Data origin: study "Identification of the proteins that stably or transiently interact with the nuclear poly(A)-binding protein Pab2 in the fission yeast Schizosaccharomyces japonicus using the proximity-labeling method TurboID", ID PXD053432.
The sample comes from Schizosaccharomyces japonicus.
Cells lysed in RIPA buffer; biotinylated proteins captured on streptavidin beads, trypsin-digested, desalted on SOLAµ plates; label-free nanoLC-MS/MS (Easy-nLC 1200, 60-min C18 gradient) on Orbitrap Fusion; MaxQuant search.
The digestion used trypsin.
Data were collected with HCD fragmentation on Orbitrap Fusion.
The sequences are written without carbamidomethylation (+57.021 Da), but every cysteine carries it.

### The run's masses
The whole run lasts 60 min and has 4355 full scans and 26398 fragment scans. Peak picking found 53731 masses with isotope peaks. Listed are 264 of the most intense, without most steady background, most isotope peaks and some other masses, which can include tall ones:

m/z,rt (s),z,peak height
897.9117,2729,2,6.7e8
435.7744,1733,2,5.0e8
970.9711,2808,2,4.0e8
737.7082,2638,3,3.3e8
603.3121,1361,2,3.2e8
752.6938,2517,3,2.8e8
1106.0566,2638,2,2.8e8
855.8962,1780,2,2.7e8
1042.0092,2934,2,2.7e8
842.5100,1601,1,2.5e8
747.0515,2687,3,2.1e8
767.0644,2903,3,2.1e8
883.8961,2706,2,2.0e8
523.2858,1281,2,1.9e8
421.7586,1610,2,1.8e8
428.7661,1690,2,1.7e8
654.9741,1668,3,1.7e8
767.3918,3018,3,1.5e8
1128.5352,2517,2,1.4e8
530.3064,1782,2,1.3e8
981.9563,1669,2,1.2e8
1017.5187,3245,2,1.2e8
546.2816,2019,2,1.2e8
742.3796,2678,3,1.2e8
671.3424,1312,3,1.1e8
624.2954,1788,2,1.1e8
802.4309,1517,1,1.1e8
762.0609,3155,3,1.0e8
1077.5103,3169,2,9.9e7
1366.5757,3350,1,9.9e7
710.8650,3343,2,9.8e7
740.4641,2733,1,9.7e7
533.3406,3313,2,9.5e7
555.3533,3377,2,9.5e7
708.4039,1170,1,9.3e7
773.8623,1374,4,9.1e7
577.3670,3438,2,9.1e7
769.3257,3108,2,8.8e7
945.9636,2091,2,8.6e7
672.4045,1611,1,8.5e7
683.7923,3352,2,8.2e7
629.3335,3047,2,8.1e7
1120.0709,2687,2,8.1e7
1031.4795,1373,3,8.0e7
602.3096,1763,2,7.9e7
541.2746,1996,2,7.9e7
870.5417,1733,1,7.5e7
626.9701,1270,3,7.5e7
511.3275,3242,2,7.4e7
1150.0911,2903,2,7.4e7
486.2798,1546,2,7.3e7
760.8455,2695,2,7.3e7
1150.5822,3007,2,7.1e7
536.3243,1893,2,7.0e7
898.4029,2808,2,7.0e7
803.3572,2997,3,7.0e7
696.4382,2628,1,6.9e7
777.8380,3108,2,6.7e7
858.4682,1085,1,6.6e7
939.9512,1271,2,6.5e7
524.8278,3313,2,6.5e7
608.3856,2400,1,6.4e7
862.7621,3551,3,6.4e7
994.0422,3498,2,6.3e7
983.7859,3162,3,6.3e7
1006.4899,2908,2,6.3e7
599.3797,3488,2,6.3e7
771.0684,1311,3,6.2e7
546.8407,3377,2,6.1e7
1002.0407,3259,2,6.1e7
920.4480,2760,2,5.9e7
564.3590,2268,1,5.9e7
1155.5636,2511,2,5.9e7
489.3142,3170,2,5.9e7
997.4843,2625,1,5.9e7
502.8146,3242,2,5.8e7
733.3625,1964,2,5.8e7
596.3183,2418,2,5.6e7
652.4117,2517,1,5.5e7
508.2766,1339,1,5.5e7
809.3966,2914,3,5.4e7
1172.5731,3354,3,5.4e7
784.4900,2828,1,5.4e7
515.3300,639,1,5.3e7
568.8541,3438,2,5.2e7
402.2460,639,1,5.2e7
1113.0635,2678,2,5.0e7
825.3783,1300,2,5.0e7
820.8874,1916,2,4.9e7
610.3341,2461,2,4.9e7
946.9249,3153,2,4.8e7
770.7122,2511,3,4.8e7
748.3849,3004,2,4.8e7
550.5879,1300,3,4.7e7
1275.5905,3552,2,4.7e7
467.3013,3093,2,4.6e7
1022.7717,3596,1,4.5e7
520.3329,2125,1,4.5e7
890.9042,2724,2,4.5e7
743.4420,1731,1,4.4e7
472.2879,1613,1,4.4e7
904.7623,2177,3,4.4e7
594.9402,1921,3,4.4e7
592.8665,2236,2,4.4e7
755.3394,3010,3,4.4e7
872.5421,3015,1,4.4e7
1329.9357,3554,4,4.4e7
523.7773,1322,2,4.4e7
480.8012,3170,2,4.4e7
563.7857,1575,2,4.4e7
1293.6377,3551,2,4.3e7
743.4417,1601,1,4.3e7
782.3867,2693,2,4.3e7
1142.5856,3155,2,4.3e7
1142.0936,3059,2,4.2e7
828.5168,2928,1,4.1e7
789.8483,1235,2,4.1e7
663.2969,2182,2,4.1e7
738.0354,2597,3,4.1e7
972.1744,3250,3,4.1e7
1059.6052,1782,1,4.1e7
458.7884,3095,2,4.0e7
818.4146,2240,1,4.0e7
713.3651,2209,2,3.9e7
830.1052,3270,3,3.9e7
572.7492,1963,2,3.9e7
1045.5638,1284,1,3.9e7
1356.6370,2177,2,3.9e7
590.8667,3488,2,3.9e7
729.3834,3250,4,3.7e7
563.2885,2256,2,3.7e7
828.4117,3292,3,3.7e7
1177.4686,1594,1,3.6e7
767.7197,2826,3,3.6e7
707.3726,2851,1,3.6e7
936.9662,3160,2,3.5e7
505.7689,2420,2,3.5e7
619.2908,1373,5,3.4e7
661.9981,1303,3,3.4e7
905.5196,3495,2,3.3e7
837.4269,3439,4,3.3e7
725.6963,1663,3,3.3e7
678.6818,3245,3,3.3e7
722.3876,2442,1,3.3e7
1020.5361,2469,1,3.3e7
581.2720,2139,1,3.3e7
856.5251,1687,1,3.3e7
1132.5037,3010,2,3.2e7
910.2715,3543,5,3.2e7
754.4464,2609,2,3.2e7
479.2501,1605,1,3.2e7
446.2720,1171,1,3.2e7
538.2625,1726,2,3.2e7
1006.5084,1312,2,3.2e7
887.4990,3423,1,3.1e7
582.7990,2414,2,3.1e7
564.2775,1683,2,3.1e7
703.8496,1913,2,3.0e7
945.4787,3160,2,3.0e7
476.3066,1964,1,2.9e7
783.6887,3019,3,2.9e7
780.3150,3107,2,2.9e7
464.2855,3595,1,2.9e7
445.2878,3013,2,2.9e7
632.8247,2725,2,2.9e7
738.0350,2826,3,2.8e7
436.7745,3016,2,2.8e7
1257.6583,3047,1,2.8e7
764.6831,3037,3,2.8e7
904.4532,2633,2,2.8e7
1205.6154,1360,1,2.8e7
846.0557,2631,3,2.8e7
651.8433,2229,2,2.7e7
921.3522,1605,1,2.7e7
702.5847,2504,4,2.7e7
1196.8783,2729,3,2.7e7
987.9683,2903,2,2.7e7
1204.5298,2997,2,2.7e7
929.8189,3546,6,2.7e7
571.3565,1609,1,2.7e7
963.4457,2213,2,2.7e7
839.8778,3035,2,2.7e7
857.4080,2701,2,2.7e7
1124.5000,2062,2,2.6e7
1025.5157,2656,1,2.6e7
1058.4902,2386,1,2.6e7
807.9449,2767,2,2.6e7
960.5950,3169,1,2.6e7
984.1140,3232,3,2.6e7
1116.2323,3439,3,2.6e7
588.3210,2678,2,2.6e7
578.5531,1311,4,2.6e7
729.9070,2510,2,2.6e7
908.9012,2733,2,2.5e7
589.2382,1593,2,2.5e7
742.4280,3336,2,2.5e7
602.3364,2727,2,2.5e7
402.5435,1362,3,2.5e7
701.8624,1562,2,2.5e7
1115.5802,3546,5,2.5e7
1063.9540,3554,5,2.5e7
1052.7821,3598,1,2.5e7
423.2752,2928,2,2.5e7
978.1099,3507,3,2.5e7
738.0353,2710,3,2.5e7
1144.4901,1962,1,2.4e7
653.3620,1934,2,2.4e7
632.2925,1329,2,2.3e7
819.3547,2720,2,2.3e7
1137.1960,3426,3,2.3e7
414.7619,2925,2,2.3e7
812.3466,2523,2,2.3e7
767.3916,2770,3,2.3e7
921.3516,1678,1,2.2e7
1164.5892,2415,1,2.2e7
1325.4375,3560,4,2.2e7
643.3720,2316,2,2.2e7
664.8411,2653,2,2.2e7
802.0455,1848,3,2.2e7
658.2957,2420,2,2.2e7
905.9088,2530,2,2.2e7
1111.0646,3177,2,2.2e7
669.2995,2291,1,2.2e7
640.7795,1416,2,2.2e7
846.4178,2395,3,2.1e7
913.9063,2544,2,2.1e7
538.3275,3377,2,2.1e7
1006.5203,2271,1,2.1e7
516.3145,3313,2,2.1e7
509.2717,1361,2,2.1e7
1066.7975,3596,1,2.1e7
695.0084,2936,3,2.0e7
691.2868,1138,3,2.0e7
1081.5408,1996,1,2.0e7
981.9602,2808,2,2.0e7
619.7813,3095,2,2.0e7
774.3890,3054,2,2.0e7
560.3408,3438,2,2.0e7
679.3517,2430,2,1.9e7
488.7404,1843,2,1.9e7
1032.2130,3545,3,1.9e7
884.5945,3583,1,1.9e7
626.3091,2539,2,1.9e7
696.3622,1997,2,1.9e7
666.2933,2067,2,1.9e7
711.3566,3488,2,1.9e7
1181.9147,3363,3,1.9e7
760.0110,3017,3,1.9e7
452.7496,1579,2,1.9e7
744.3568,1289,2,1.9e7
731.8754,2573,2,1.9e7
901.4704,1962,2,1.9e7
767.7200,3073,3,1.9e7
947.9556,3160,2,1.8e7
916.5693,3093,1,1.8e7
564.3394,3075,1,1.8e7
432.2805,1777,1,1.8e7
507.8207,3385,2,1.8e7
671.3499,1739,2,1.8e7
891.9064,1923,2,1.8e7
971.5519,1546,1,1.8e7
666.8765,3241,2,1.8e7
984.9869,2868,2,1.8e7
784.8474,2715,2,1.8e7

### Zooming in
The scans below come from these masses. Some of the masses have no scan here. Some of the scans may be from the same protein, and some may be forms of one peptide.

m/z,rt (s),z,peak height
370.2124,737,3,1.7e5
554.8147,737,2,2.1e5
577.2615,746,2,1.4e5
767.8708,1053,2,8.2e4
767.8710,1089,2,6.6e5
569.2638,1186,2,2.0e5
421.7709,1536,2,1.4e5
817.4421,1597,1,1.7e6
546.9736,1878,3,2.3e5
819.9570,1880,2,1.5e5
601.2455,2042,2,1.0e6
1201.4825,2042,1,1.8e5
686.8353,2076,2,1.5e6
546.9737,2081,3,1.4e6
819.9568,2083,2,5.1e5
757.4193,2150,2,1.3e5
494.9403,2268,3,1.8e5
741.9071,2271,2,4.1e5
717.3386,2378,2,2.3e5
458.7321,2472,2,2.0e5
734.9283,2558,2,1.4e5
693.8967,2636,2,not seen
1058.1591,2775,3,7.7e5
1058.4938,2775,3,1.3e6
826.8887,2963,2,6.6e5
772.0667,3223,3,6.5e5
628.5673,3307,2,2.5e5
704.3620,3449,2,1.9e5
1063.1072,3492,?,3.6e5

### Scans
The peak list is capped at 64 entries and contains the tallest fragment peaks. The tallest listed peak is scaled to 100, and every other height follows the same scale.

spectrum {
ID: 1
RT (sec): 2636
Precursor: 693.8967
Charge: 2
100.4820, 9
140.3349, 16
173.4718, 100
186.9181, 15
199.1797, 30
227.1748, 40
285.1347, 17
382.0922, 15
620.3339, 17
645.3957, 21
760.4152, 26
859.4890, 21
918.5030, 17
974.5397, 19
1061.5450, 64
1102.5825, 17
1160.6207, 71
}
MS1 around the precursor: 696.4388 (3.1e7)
Fragment matches:
ion	m/z
a2+	199.1797
b2+	227.1748
y6+	645.3957
y7+	760.4152
y8+	859.4890
y10+	1061.5450
y11+	1160.6207
Assignment: LIVSDVDGTLLNK
Conf.: fairly high, 90%
Not ruled out: nothing close

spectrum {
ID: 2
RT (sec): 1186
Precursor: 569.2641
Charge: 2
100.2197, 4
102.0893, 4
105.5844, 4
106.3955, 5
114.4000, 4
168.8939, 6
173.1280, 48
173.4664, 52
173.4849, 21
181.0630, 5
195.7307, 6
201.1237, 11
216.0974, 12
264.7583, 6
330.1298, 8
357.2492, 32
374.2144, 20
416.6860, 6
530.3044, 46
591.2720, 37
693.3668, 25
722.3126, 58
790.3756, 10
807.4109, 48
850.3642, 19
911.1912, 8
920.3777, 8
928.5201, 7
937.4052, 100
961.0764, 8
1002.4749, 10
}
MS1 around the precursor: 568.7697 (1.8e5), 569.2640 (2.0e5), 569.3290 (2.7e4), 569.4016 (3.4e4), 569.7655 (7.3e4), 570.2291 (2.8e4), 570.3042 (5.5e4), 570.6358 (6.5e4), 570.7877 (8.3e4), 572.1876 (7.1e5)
Fragment matches:
ion	m/z
a2+	173.1280
b2+	201.1237
internal-SQ	216.0974
y7-H2O++	416.6860
y5+	591.2720
y6+	722.3126
y7+	850.3642
y8-NH3+	920.3777
y8+	937.4052
Assignment: SISQMSEAER
Conf.: fairly high, 90%
Not ruled out: nothing close
Looks chimeric with: DDVNYGVAQR/2 at m/z 568.77, with b3+ 330.1298, y3+ 374.2144, y5+ 530.3044, y6+ 693.3668, y7+ 807.4109

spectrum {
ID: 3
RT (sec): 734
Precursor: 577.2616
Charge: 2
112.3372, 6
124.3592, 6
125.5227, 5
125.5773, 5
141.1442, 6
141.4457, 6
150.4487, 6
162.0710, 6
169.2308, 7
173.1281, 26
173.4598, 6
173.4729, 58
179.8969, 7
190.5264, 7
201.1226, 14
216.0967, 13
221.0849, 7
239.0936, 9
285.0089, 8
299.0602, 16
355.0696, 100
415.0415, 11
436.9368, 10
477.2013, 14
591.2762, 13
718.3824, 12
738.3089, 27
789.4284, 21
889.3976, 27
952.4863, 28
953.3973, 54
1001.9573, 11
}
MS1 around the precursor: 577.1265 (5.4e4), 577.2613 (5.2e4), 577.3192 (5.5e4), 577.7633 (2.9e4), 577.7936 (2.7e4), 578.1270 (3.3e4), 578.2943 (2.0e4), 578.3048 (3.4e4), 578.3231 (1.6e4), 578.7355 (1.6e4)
Compared with scan 2, this peptide measures about 16.00 Da heavier. Recurring here: that scan's b2+ and y5+. Shifted by that mass: that scan's y6+ to 738.3089, y8+ to 953.3973.
Fragment matches:
ion	m/z
a2+	173.1281
b2+	201.1226
y8++	477.2013
y5+	591.2762
y6+	738.3089
y8-CH4SO+	889.3976
y8+	953.3973
Assignment: SISQM(+15.99)SEAER
Conf.: fairly high, 90%
Not ruled out: nothing close

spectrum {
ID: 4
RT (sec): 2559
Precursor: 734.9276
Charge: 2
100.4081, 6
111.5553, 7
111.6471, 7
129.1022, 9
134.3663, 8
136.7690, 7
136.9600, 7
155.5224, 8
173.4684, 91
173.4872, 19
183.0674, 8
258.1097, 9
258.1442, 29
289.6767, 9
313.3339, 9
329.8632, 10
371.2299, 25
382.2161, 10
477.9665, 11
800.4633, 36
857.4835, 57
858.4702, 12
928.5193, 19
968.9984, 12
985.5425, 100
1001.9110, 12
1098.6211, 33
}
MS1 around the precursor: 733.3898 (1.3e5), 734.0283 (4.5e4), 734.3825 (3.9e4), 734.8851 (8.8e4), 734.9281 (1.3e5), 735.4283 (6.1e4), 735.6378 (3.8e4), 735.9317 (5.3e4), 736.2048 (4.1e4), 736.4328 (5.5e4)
Fragment matches:
ion	m/z
b3+	258.1442
b4+	371.2299
y8+	800.4633
y9+	857.4835
y10+	928.5193
y11+	985.5425
y12+	1098.6211
Assignment: SVAIIGAGPSGLVTAR
Conf.: fairly high, 90%
Not ruled out: nothing close

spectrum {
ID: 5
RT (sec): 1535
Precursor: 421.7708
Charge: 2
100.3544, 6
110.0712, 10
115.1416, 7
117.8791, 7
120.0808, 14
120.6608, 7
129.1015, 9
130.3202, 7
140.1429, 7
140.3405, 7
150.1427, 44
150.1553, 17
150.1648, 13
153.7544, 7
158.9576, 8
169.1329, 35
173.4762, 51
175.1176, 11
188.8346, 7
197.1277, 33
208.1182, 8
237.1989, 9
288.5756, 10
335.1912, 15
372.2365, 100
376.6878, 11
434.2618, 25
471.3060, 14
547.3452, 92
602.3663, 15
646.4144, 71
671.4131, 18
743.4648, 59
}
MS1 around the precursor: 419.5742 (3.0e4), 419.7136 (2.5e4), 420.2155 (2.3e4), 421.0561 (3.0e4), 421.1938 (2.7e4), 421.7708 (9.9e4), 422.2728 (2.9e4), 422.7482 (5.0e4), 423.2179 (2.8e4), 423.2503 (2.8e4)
Fragment matches:
ion	m/z
y1-H2O+	129.1015
a2+	169.1329
b2+	197.1277
y3+	335.1912
y7++	372.2365
y4+	434.2618
y5+	547.3452
y6+	646.4144
y7+	743.4648
Assignment: VPVLVSTK
Conf.: high, 99%
Not ruled out: nothing close

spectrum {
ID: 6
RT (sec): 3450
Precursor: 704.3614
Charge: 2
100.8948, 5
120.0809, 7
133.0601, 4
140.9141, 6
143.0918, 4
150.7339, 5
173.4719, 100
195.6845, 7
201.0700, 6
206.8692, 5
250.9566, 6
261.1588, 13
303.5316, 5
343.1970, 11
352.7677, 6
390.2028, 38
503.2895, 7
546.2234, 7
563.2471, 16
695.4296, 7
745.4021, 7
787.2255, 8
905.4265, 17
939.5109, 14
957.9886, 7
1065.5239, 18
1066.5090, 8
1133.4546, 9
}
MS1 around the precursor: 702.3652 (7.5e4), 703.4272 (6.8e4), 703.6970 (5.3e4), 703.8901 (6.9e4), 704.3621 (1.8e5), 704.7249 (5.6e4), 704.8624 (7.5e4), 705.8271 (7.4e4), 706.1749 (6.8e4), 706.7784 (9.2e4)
Fragment matches:
ion	m/z
F immonium	120.0809
y1+	133.0601
b2+	261.1588
y3+	343.1970
b3+	390.2028
b4+	503.2895
internal-PTSYN	563.2471
y8+	905.4265
b9+	1065.5239
Assignment: IFEIPTSYNPLN
Conf.: fairly high, 90%
Not ruled out: nothing close

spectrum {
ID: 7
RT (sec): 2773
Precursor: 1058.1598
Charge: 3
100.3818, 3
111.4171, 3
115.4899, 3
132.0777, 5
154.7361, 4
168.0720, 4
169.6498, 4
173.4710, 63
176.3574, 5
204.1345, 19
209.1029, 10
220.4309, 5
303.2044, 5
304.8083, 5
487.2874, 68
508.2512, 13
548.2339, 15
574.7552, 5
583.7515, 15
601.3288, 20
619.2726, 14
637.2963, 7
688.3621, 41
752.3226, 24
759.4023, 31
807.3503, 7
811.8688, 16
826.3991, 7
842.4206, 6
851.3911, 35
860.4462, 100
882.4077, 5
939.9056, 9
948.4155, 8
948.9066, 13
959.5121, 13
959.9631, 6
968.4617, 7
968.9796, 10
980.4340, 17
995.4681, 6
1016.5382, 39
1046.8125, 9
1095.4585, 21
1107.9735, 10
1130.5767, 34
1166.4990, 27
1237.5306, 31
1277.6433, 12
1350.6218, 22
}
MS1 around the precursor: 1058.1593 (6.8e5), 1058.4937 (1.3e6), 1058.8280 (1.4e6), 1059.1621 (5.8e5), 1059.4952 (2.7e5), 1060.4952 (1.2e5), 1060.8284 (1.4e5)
Fragment matches:
ion	m/z
y2+	204.1345
b2+	209.1029
y3+	303.2044
y5+	487.2874
b5+	508.2512
b10++	548.2339
b11++	583.7515
y6+	601.3288
b12++	619.2726
b6+	637.2963
y7+	688.3621
b7+	752.3226
y8+	759.4023
b16++	811.8688
y17++	826.3991
b8+	851.3911
y9+	860.4462
b19-NH3++	939.9056
b19++	948.4155
y10+	959.5121
y20-NH3++	959.9631
y20++	968.4617
b9+	980.4340
y21-NH3++	995.4681
y11+	1016.5382
b10+	1095.4585
y12+	1130.5767
b11+	1166.4990
b12+	1237.5306
y13+	1277.6433
b13+	1350.6218
Assignment: AHGEIEDVEDAALGNTGDTFNGVTASNPSVGK
Conf.: high, 99%
Not ruled out: nothing close

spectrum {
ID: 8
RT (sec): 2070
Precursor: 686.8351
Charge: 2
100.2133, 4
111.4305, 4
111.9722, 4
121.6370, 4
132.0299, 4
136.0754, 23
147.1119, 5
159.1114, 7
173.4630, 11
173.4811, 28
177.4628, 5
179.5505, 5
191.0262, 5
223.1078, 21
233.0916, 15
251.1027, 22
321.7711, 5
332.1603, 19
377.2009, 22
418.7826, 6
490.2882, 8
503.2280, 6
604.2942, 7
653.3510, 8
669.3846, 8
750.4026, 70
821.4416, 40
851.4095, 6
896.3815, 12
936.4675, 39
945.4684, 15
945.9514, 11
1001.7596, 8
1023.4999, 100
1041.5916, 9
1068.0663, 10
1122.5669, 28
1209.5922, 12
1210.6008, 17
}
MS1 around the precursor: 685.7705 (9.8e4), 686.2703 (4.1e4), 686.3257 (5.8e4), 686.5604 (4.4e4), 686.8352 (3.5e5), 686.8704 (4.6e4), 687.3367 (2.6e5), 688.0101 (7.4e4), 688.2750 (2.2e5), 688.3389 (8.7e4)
Fragment matches:
ion	m/z
Y immonium	136.0754
y1+	147.1119
a2+	223.1078
b2-H2O+	233.0916
b2+	251.1027
b3-H2O+	332.1603
y3+	377.2009
y4+	490.2882
internal-PYITE	604.2942
y5+	653.3510
y6+	750.4026
y7+	821.4416
y8+	936.4675
y9+	1023.4999
y10+	1122.5669
y11+	1209.5922
y11+ 13C	1210.6008
Assignment: YSVSDAPYITEK
Conf.: high, 99%
Not ruled out: nothing close

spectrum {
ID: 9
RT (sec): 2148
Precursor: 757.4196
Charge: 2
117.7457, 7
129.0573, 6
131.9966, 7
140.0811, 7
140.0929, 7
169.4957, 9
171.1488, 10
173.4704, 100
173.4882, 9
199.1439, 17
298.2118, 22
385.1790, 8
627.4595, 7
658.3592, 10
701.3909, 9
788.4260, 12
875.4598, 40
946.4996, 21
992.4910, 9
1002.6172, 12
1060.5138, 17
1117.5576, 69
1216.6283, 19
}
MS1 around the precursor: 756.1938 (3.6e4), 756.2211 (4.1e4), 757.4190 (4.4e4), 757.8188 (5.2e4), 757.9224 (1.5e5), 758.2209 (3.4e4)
Fragment matches:
ion	m/z
a2+	171.1488
b2+	199.1439
b3+	298.2118
y13++	658.3592
y6+	701.3909
y7+	788.4260
y8+	875.4598
y9+	946.4996
y11+	1117.5576
y12+	1216.6283
Assignment: VVVVGNASSANDIIR
Conf.: high, 99%
Not ruled out: nothing close

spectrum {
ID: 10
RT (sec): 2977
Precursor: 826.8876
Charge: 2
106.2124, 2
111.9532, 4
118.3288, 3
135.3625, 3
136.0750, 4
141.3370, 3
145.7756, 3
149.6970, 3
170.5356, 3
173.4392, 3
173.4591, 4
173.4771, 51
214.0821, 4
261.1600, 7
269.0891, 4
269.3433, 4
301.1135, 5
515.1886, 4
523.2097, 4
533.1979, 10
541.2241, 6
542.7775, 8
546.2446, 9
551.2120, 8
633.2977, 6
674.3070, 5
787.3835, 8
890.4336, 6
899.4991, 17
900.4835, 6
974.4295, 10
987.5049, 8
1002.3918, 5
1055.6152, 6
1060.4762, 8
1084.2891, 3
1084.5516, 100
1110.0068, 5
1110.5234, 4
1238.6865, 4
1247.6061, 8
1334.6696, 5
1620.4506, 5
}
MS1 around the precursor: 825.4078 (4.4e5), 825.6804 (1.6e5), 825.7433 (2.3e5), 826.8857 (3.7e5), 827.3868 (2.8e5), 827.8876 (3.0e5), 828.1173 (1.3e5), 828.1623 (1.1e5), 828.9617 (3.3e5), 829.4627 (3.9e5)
Fragment matches: no assignments
Assignment: no confident match

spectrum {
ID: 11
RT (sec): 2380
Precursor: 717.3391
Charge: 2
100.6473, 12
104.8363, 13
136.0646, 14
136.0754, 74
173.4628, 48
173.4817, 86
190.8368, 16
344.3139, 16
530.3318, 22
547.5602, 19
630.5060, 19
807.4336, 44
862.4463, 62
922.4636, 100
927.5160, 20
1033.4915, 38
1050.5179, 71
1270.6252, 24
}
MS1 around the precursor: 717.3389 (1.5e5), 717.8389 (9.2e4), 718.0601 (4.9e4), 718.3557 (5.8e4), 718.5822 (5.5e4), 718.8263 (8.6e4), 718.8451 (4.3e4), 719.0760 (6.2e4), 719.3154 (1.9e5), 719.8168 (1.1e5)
Fragment matches:
ion	m/z
Y immonium	136.0754
y4+	530.3318
y6+	807.4336
y7+	922.4636
y8-NH3+	1033.4915
y8+	1050.5179
y10+	1270.6252
Assignment: YGYQDNYEILR
Conf.: high, 99%
Not ruled out: nothing close

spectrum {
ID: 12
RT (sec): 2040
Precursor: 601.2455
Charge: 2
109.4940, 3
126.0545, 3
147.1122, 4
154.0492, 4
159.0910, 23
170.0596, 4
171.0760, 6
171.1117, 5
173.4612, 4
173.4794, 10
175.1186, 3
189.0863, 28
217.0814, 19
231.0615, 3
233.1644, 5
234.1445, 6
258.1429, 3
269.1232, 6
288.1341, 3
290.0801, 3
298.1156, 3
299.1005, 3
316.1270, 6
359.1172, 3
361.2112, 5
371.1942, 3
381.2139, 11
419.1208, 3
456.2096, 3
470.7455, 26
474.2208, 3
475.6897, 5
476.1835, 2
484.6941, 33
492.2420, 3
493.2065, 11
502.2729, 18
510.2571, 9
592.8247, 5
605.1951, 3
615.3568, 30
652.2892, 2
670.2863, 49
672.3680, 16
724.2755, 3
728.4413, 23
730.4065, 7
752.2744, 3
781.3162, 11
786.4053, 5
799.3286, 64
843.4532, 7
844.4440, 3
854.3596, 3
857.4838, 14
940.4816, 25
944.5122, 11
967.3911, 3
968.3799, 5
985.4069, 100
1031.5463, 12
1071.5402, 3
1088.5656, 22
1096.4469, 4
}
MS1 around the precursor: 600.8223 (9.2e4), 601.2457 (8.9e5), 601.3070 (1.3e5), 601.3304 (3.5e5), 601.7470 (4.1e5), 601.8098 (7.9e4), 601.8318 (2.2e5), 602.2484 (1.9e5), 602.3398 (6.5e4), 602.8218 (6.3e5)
Fragment matches:
ion	m/z
y1+	147.1122
W immonium	159.0910
a2+	189.0863
b2+	217.0814
y2+	234.1445
internal-EW-CO	288.1341
internal-EC	290.0801
internal-EW-H2O	298.1156
internal-EW	316.1270
y3+	381.2139
internal-ECE	419.1208
y7-NH3++	484.6941
y4-H2O+	492.2420
y7++	493.2065
y4+	510.2571
y5+	670.2863
y6-H2O+	781.3162
y6+	799.3286
y7-H2O+	967.3911
y7-NH3+	968.3799
y7+	985.4069
y8-H2O+	1096.4469
Assignment: SEWECEFSK
Conf.: high, 99%
Not ruled out: nothing close

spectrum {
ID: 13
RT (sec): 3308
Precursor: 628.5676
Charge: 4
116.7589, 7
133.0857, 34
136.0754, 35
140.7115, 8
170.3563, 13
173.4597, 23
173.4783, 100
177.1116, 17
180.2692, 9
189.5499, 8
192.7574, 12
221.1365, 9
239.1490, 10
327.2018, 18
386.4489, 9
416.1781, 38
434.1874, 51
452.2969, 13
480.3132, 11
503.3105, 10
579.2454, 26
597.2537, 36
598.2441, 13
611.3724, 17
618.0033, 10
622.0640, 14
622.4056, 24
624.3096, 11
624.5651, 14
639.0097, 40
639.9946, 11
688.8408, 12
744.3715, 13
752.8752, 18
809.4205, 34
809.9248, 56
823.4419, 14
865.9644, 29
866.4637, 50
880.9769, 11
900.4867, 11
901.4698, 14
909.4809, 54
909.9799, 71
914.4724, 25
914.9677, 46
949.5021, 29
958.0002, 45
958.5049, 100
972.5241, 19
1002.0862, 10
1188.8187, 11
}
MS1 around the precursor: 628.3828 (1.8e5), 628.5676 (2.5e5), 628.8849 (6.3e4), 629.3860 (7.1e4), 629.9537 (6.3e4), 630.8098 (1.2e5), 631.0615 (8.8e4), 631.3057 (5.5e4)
Fragment matches: no assignments
Assignment: none found

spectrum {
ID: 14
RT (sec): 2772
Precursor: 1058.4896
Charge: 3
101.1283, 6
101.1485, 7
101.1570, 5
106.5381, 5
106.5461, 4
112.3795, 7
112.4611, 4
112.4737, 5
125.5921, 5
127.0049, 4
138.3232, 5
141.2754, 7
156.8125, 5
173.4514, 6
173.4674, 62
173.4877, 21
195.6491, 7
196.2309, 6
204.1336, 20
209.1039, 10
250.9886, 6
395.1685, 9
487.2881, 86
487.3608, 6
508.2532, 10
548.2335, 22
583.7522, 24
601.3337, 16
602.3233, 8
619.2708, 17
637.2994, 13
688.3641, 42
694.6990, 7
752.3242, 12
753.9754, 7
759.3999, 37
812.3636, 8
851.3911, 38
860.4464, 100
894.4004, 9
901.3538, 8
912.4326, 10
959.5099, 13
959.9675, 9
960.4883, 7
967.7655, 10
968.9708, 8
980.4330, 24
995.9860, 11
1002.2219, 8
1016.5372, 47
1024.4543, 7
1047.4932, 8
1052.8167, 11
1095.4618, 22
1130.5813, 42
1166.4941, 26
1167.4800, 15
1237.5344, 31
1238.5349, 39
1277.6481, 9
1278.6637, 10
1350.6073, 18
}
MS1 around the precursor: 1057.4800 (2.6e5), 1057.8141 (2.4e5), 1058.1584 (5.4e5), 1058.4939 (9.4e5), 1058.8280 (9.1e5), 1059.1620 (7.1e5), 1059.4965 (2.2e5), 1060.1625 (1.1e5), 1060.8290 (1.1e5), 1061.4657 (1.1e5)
Compared with scan 7, the neutral mass is about 0.99 Da heavier. The peaks in common include scan 7's y6+, y7+, y8+, y9+, y10+, y11+, y12+ and y13+. Moved by the same mass, divided by the ion's charge: that scan's b16++ to 812.3636, y20++ to 968.9708.
Fragment matches:
ion	m/z
y2+	204.1336
b2+	209.1039
b4+	395.1685
y5+	487.2881
b5+	508.2532
b10++	548.2335
b11++	583.7522
y6+	601.3337
b12++	619.2708
b6+	637.2994
y7+	688.3641
b7+	752.3242
y8+	759.3999
b16++	812.3636
b8+	851.3911
y9+	860.4464
y19++	912.4326
y10+	959.5099
y20-H2O++	959.9675
y20++	968.9708
b9+	980.4330
y11+	1016.5372
precursor-NH3+++	1052.8167
b10+	1095.4618
y12+	1130.5813
b11+	1166.4941
b12+	1237.5344
b12+ 13C	1238.5349
y13+	1277.6481
b13+	1350.6073
Assignment: AHGEIEDVEDAALGN(+0.98)TGDTFNGVTASNPSVGK
Conf.: fairly high, 90%
Not ruled out: nothing close

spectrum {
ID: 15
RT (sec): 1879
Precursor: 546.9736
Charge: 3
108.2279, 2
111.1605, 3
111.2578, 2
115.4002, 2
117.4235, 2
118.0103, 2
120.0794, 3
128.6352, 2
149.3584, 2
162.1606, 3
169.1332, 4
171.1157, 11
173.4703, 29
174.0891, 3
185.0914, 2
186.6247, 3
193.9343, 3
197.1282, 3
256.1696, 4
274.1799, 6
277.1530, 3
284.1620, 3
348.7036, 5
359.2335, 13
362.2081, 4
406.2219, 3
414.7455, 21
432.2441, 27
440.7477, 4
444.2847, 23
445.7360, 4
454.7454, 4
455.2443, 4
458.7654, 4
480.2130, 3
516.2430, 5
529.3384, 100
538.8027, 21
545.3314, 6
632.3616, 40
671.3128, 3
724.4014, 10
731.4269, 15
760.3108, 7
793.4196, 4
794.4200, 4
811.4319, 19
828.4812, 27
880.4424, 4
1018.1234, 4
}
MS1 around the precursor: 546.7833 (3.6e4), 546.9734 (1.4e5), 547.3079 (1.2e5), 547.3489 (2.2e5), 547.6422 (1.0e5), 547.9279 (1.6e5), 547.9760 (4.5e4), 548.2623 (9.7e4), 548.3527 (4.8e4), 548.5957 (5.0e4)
Fragment matches:
ion	m/z
b2+	185.0914
internal-SPV	284.1620
b8++	406.2219
y8++	414.7455
y4+	432.2441
b9-H2O++	445.7360
b9++	454.7454
b9++ 13C	455.2443
y5+	545.3314
y6+	632.3616
b7+	724.4014
y7+	731.4269
b8-H2O+	793.4196
b8-NH3+	794.4200
b8+	811.4319
y8+	828.4812
Assignment: SPNKPSLSPVSIPTSK
Conf.: fairly high, 90%
Not ruled out: nothing close

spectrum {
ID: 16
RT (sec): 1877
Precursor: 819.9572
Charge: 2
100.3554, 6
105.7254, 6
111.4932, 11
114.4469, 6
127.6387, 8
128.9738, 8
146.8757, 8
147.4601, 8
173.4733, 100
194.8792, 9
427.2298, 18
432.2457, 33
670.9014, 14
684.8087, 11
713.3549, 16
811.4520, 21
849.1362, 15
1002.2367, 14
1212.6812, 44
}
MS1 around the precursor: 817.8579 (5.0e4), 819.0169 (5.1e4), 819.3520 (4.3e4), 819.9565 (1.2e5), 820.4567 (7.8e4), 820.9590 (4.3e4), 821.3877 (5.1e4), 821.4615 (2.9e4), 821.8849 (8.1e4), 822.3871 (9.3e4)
Fragment matches:
ion	m/z
b4+	427.2298
y4+	432.2457
y13++	670.9014
precursor-NH3++	811.4520
y12+	1212.6812
Assignment: SPNKPSLSPVSIPTSK
Conf.: low, 60%
Not ruled out: nothing close

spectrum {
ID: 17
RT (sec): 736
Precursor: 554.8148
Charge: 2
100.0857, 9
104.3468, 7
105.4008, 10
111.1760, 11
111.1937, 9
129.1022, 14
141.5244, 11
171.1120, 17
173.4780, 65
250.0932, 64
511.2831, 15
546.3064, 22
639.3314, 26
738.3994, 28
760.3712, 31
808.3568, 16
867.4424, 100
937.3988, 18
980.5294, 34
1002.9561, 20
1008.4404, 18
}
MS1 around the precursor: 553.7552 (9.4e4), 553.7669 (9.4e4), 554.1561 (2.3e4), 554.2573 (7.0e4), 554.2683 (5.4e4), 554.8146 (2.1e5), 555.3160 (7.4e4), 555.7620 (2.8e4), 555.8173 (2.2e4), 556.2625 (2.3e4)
Fragment matches:
ion	m/z
precursor-NH3++	546.3064
y5+	639.3314
y6+	738.3994
y7+	867.4424
y8+	980.5294
Assignment: KIEVQQHAR
Conf.: high, 99%
Not ruled out: nothing close

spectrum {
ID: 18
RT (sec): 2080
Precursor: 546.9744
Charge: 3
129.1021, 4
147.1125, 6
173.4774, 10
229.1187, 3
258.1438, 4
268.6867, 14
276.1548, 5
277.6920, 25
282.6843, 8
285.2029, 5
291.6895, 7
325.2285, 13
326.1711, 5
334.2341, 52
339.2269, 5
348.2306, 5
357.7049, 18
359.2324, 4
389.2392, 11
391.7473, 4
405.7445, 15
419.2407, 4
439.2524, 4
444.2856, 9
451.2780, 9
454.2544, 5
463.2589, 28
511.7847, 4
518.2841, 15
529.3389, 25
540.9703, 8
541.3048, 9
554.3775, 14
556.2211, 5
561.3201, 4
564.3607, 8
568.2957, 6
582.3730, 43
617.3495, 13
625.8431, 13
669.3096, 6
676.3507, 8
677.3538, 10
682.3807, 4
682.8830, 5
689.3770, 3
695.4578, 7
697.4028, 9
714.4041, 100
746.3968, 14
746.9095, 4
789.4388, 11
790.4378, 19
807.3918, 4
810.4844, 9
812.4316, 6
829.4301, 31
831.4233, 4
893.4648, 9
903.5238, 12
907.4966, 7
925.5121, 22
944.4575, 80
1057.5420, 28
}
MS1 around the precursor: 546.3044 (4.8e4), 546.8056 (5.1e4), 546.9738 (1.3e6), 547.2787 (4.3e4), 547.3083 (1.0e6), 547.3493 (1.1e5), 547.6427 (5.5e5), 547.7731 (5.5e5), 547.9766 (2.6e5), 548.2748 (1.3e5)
Fragment matches:
ion	m/z
y1-H2O+	129.1021
y1+	147.1125
internal-LD	229.1187
y2-H2O+	258.1438
y2+	276.1548
b5-H2O++	282.6843
b2+	285.2029
b5++	291.6895
internal-PVE	326.1711
b6-H2O++	339.2269
b6++	348.2306
y6++	357.7049
y3+	389.2392
b7++	405.7445
internal-PVEL	439.2524
b4-H2O+	451.2780
b8-H2O++	454.2544
b8++	463.2589
b9++	511.7847
y4+	518.2841
precursor-H2O+++	540.9703
precursor-H2O+++ 13C	541.3048
a5+	554.3775
b10++	561.3201
b5-H2O+	564.3607
internal-PVELE	568.2957
b5+	582.3730
y5+	617.3495
b11++	625.8431
b12++	682.3807
b12++ 13C	682.8830
b6+	695.4578
y6+	714.4041
b13++	746.9095
b7+	810.4844
y7+	829.4301
b8-H2O+	907.4966
b8+	925.5121
y8+	944.4575
y9+	1057.5420
Assignment: RKPSILDDPVELEK
Conf.: high, 99%
Not ruled out: nothing close

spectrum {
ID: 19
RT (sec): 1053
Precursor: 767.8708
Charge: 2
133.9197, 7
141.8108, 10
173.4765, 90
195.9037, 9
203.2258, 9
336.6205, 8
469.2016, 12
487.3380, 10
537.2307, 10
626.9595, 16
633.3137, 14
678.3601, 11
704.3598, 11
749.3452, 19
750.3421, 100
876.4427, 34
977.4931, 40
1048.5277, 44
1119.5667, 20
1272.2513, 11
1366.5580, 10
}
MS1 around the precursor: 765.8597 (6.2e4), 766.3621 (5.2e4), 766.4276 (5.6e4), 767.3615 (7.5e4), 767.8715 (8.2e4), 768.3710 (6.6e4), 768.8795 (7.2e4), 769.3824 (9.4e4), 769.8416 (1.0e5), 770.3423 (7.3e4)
Fragment matches:
ion	m/z
b5-H2O+	469.2016
y7+	704.3598
y9+	876.4427
y10+	977.4931
y11+	1048.5277
y12+	1119.5667
Assignment: ENATAATTAATADAQK
Conf.: fairly high, 90%
Not ruled out: nothing close

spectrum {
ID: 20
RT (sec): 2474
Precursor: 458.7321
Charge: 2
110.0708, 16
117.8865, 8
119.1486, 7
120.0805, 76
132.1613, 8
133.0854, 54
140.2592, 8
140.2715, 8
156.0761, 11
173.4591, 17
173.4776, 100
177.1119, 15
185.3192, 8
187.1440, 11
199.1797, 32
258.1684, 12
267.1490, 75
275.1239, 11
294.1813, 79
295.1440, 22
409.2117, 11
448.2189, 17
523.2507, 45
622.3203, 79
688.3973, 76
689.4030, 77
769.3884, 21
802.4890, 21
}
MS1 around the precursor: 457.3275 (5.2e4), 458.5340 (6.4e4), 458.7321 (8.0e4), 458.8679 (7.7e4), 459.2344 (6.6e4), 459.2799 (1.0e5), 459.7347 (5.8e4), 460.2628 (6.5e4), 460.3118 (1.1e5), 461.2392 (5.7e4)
Fragment matches: no assignments
Assignment: unassigned

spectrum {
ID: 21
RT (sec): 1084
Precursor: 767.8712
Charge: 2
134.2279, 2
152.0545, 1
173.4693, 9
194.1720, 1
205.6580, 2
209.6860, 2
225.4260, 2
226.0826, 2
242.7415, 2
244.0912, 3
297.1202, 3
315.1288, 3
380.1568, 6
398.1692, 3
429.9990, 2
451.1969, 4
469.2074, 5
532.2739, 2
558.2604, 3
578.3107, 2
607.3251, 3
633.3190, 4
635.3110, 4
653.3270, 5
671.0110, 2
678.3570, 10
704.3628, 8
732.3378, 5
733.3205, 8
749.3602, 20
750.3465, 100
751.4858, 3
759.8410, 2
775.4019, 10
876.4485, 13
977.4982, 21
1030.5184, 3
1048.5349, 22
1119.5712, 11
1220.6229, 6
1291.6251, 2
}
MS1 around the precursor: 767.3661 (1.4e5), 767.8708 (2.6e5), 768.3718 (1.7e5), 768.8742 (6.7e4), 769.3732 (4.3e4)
Same precursor as scan 19. The peaks in common include scan 19's y7+, y9+, y10+, y11+ and y12+.
Fragment matches:
ion	m/z
b2-H2O+	226.0826
b2+	244.0912
b3-H2O+	297.1202
b3+	315.1288
b4-H2O+	398.1692
b5-H2O+	469.2074
y5+	532.2739
b6+	558.2604
y6+	633.3190
y7+	704.3628
y8+	775.4019
y9+	876.4485
y10+	977.4982
y11-H2O+	1030.5184
y11+	1048.5349
y12+	1119.5712
y13+	1220.6229
Assignment: ENATAATTAATADAQK
Conf.: high, 99%
Not ruled out: nothing close

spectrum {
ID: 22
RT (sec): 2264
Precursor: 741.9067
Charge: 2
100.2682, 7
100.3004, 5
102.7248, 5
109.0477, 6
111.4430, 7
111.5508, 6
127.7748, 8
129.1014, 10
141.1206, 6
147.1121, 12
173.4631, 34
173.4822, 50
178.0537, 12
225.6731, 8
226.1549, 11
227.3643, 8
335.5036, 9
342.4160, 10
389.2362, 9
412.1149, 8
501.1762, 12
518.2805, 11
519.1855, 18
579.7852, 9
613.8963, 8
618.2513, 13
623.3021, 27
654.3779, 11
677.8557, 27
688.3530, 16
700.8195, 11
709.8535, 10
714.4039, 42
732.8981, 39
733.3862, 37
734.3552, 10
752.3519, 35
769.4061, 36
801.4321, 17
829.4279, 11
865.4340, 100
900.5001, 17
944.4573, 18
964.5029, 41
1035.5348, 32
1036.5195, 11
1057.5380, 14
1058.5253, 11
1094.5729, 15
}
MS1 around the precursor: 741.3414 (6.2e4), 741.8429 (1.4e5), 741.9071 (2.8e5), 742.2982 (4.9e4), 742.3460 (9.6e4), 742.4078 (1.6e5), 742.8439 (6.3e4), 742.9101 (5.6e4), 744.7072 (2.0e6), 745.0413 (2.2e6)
Relative to scan 18, this peptide measures about 156.10 Da lighter. The peaks in common include that scan's y1+, y3+, y4+, y6+, y7+, y8+ and y9+. Shifted by that mass: that scan's b7+ to 654.3779 (b6+ here), b8+ to 769.4061 (b7+ here).
Fragment matches:
ion	m/z
y1-H2O+	129.1014
y1+	147.1121
b2+	226.1549
y3+	389.2362
y4+	518.2805
b6+	654.3779
y12++	677.8557
y6+	714.4039
precursor-H2O++	732.8981
precursor-NH3++	733.3862
b7+	769.4061
y7+	829.4279
y8+	944.4573
y9+	1057.5380
b10+	1094.5729
Assignment: KPSILDDPVELEK
Conf.: high, 99%
Not ruled out: nothing close
Looks chimeric with: ADGGM(+15.99)AVIESLM(+15.99)EK/2 at m/z 741.84, with b6+ 519.1855, b7+ 618.2513, y5+ 623.3021, y6+ 752.3519, y7+ 865.4340, y8+ 964.5029, y9+ 1035.5348

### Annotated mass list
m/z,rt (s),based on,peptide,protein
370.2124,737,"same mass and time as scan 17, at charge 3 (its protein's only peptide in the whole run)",KIEVQQHAR,rpl43a (rests on one peptide)
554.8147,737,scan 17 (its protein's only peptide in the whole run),KIEVQQHAR,rpl43a (rests on one peptide)
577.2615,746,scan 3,SISQM(+15.99)SEAER,mlo1
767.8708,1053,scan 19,ENATAATTAATADAQK,mlo1
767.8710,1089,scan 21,ENATAATTAATADAQK,mlo1
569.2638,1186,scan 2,SISQMSEAER,mlo1
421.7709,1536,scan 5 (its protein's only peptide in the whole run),VPVLVSTK,rlp24 (rests on one peptide)
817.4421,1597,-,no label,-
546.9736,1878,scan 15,SPNKPSLSPVSIPTSK,Uncharacterized protein (B6K882)
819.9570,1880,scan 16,SPNKPSLSPVSIPTSK (uncertain),"Uncharacterized protein (B6K882), if the peptide is right"
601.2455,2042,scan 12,SEWECEFSK,Uncharacterized protein (B6K882)
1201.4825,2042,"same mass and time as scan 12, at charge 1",SEWECEFSK,Uncharacterized protein (B6K882)
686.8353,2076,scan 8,YSVSDAPYITEK,Uncharacterized protein (B6K882)
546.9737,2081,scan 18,RKPSILDDPVELEK,mlo1
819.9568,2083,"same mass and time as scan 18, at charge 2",RKPSILDDPVELEK,mlo1
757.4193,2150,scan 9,VVVVGNASSANDIIR,fmo1
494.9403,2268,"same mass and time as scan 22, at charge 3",KPSILDDPVELEK,mlo1
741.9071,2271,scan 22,KPSILDDPVELEK,mlo1
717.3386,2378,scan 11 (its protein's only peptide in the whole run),YGYQDNYEILR,cka1 (rests on one peptide)
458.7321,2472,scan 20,no label,-
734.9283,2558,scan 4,SVAIIGAGPSGLVTAR,fmo1
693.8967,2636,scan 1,LIVSDVDGTLLNK,odr1
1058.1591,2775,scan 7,AHGEIEDVEDAALGNTGDTFNGVTASNPSVGK,Uncharacterized protein (B6K882)
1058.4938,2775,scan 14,AHGEIEDVEDAALGN(+0.98)TGDTFNGVTASNPSVGK,Uncharacterized protein (B6K882)
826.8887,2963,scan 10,no label,-
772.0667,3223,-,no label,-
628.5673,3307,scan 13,no label,-
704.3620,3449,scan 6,IFEIPTSYNPLN,odr1
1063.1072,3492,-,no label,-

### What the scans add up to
- Scans 1 and 6: 2 peptides of Haloacid dehalogenase-like hydrolase (odr1, B6JUX6). These scans cover residues 15-27 and 286-297 of its 297 residues.
- Scans 2, 3, 18, 19, 21 and 22: 4 peptides of RNA binding protein (mlo1, B6K2R8). These scans cover residues 137-162 and 233-246 of its 277 residues.
- Scans 4 and 9: 2 peptides of Flavin dependent monooxygenase (fmo1, B6K799). These scans cover residues 8-23 and 217-231 of its 447 residues.
- Scans 7, 8, 12, 14 and 15: 4 peptides of Uncharacterized protein (SJAG_04962, B6K882). These scans cover residues 11-19, 90-121, 151-166 and 214-225 of its 461 residues. Scan 16 may belong here too.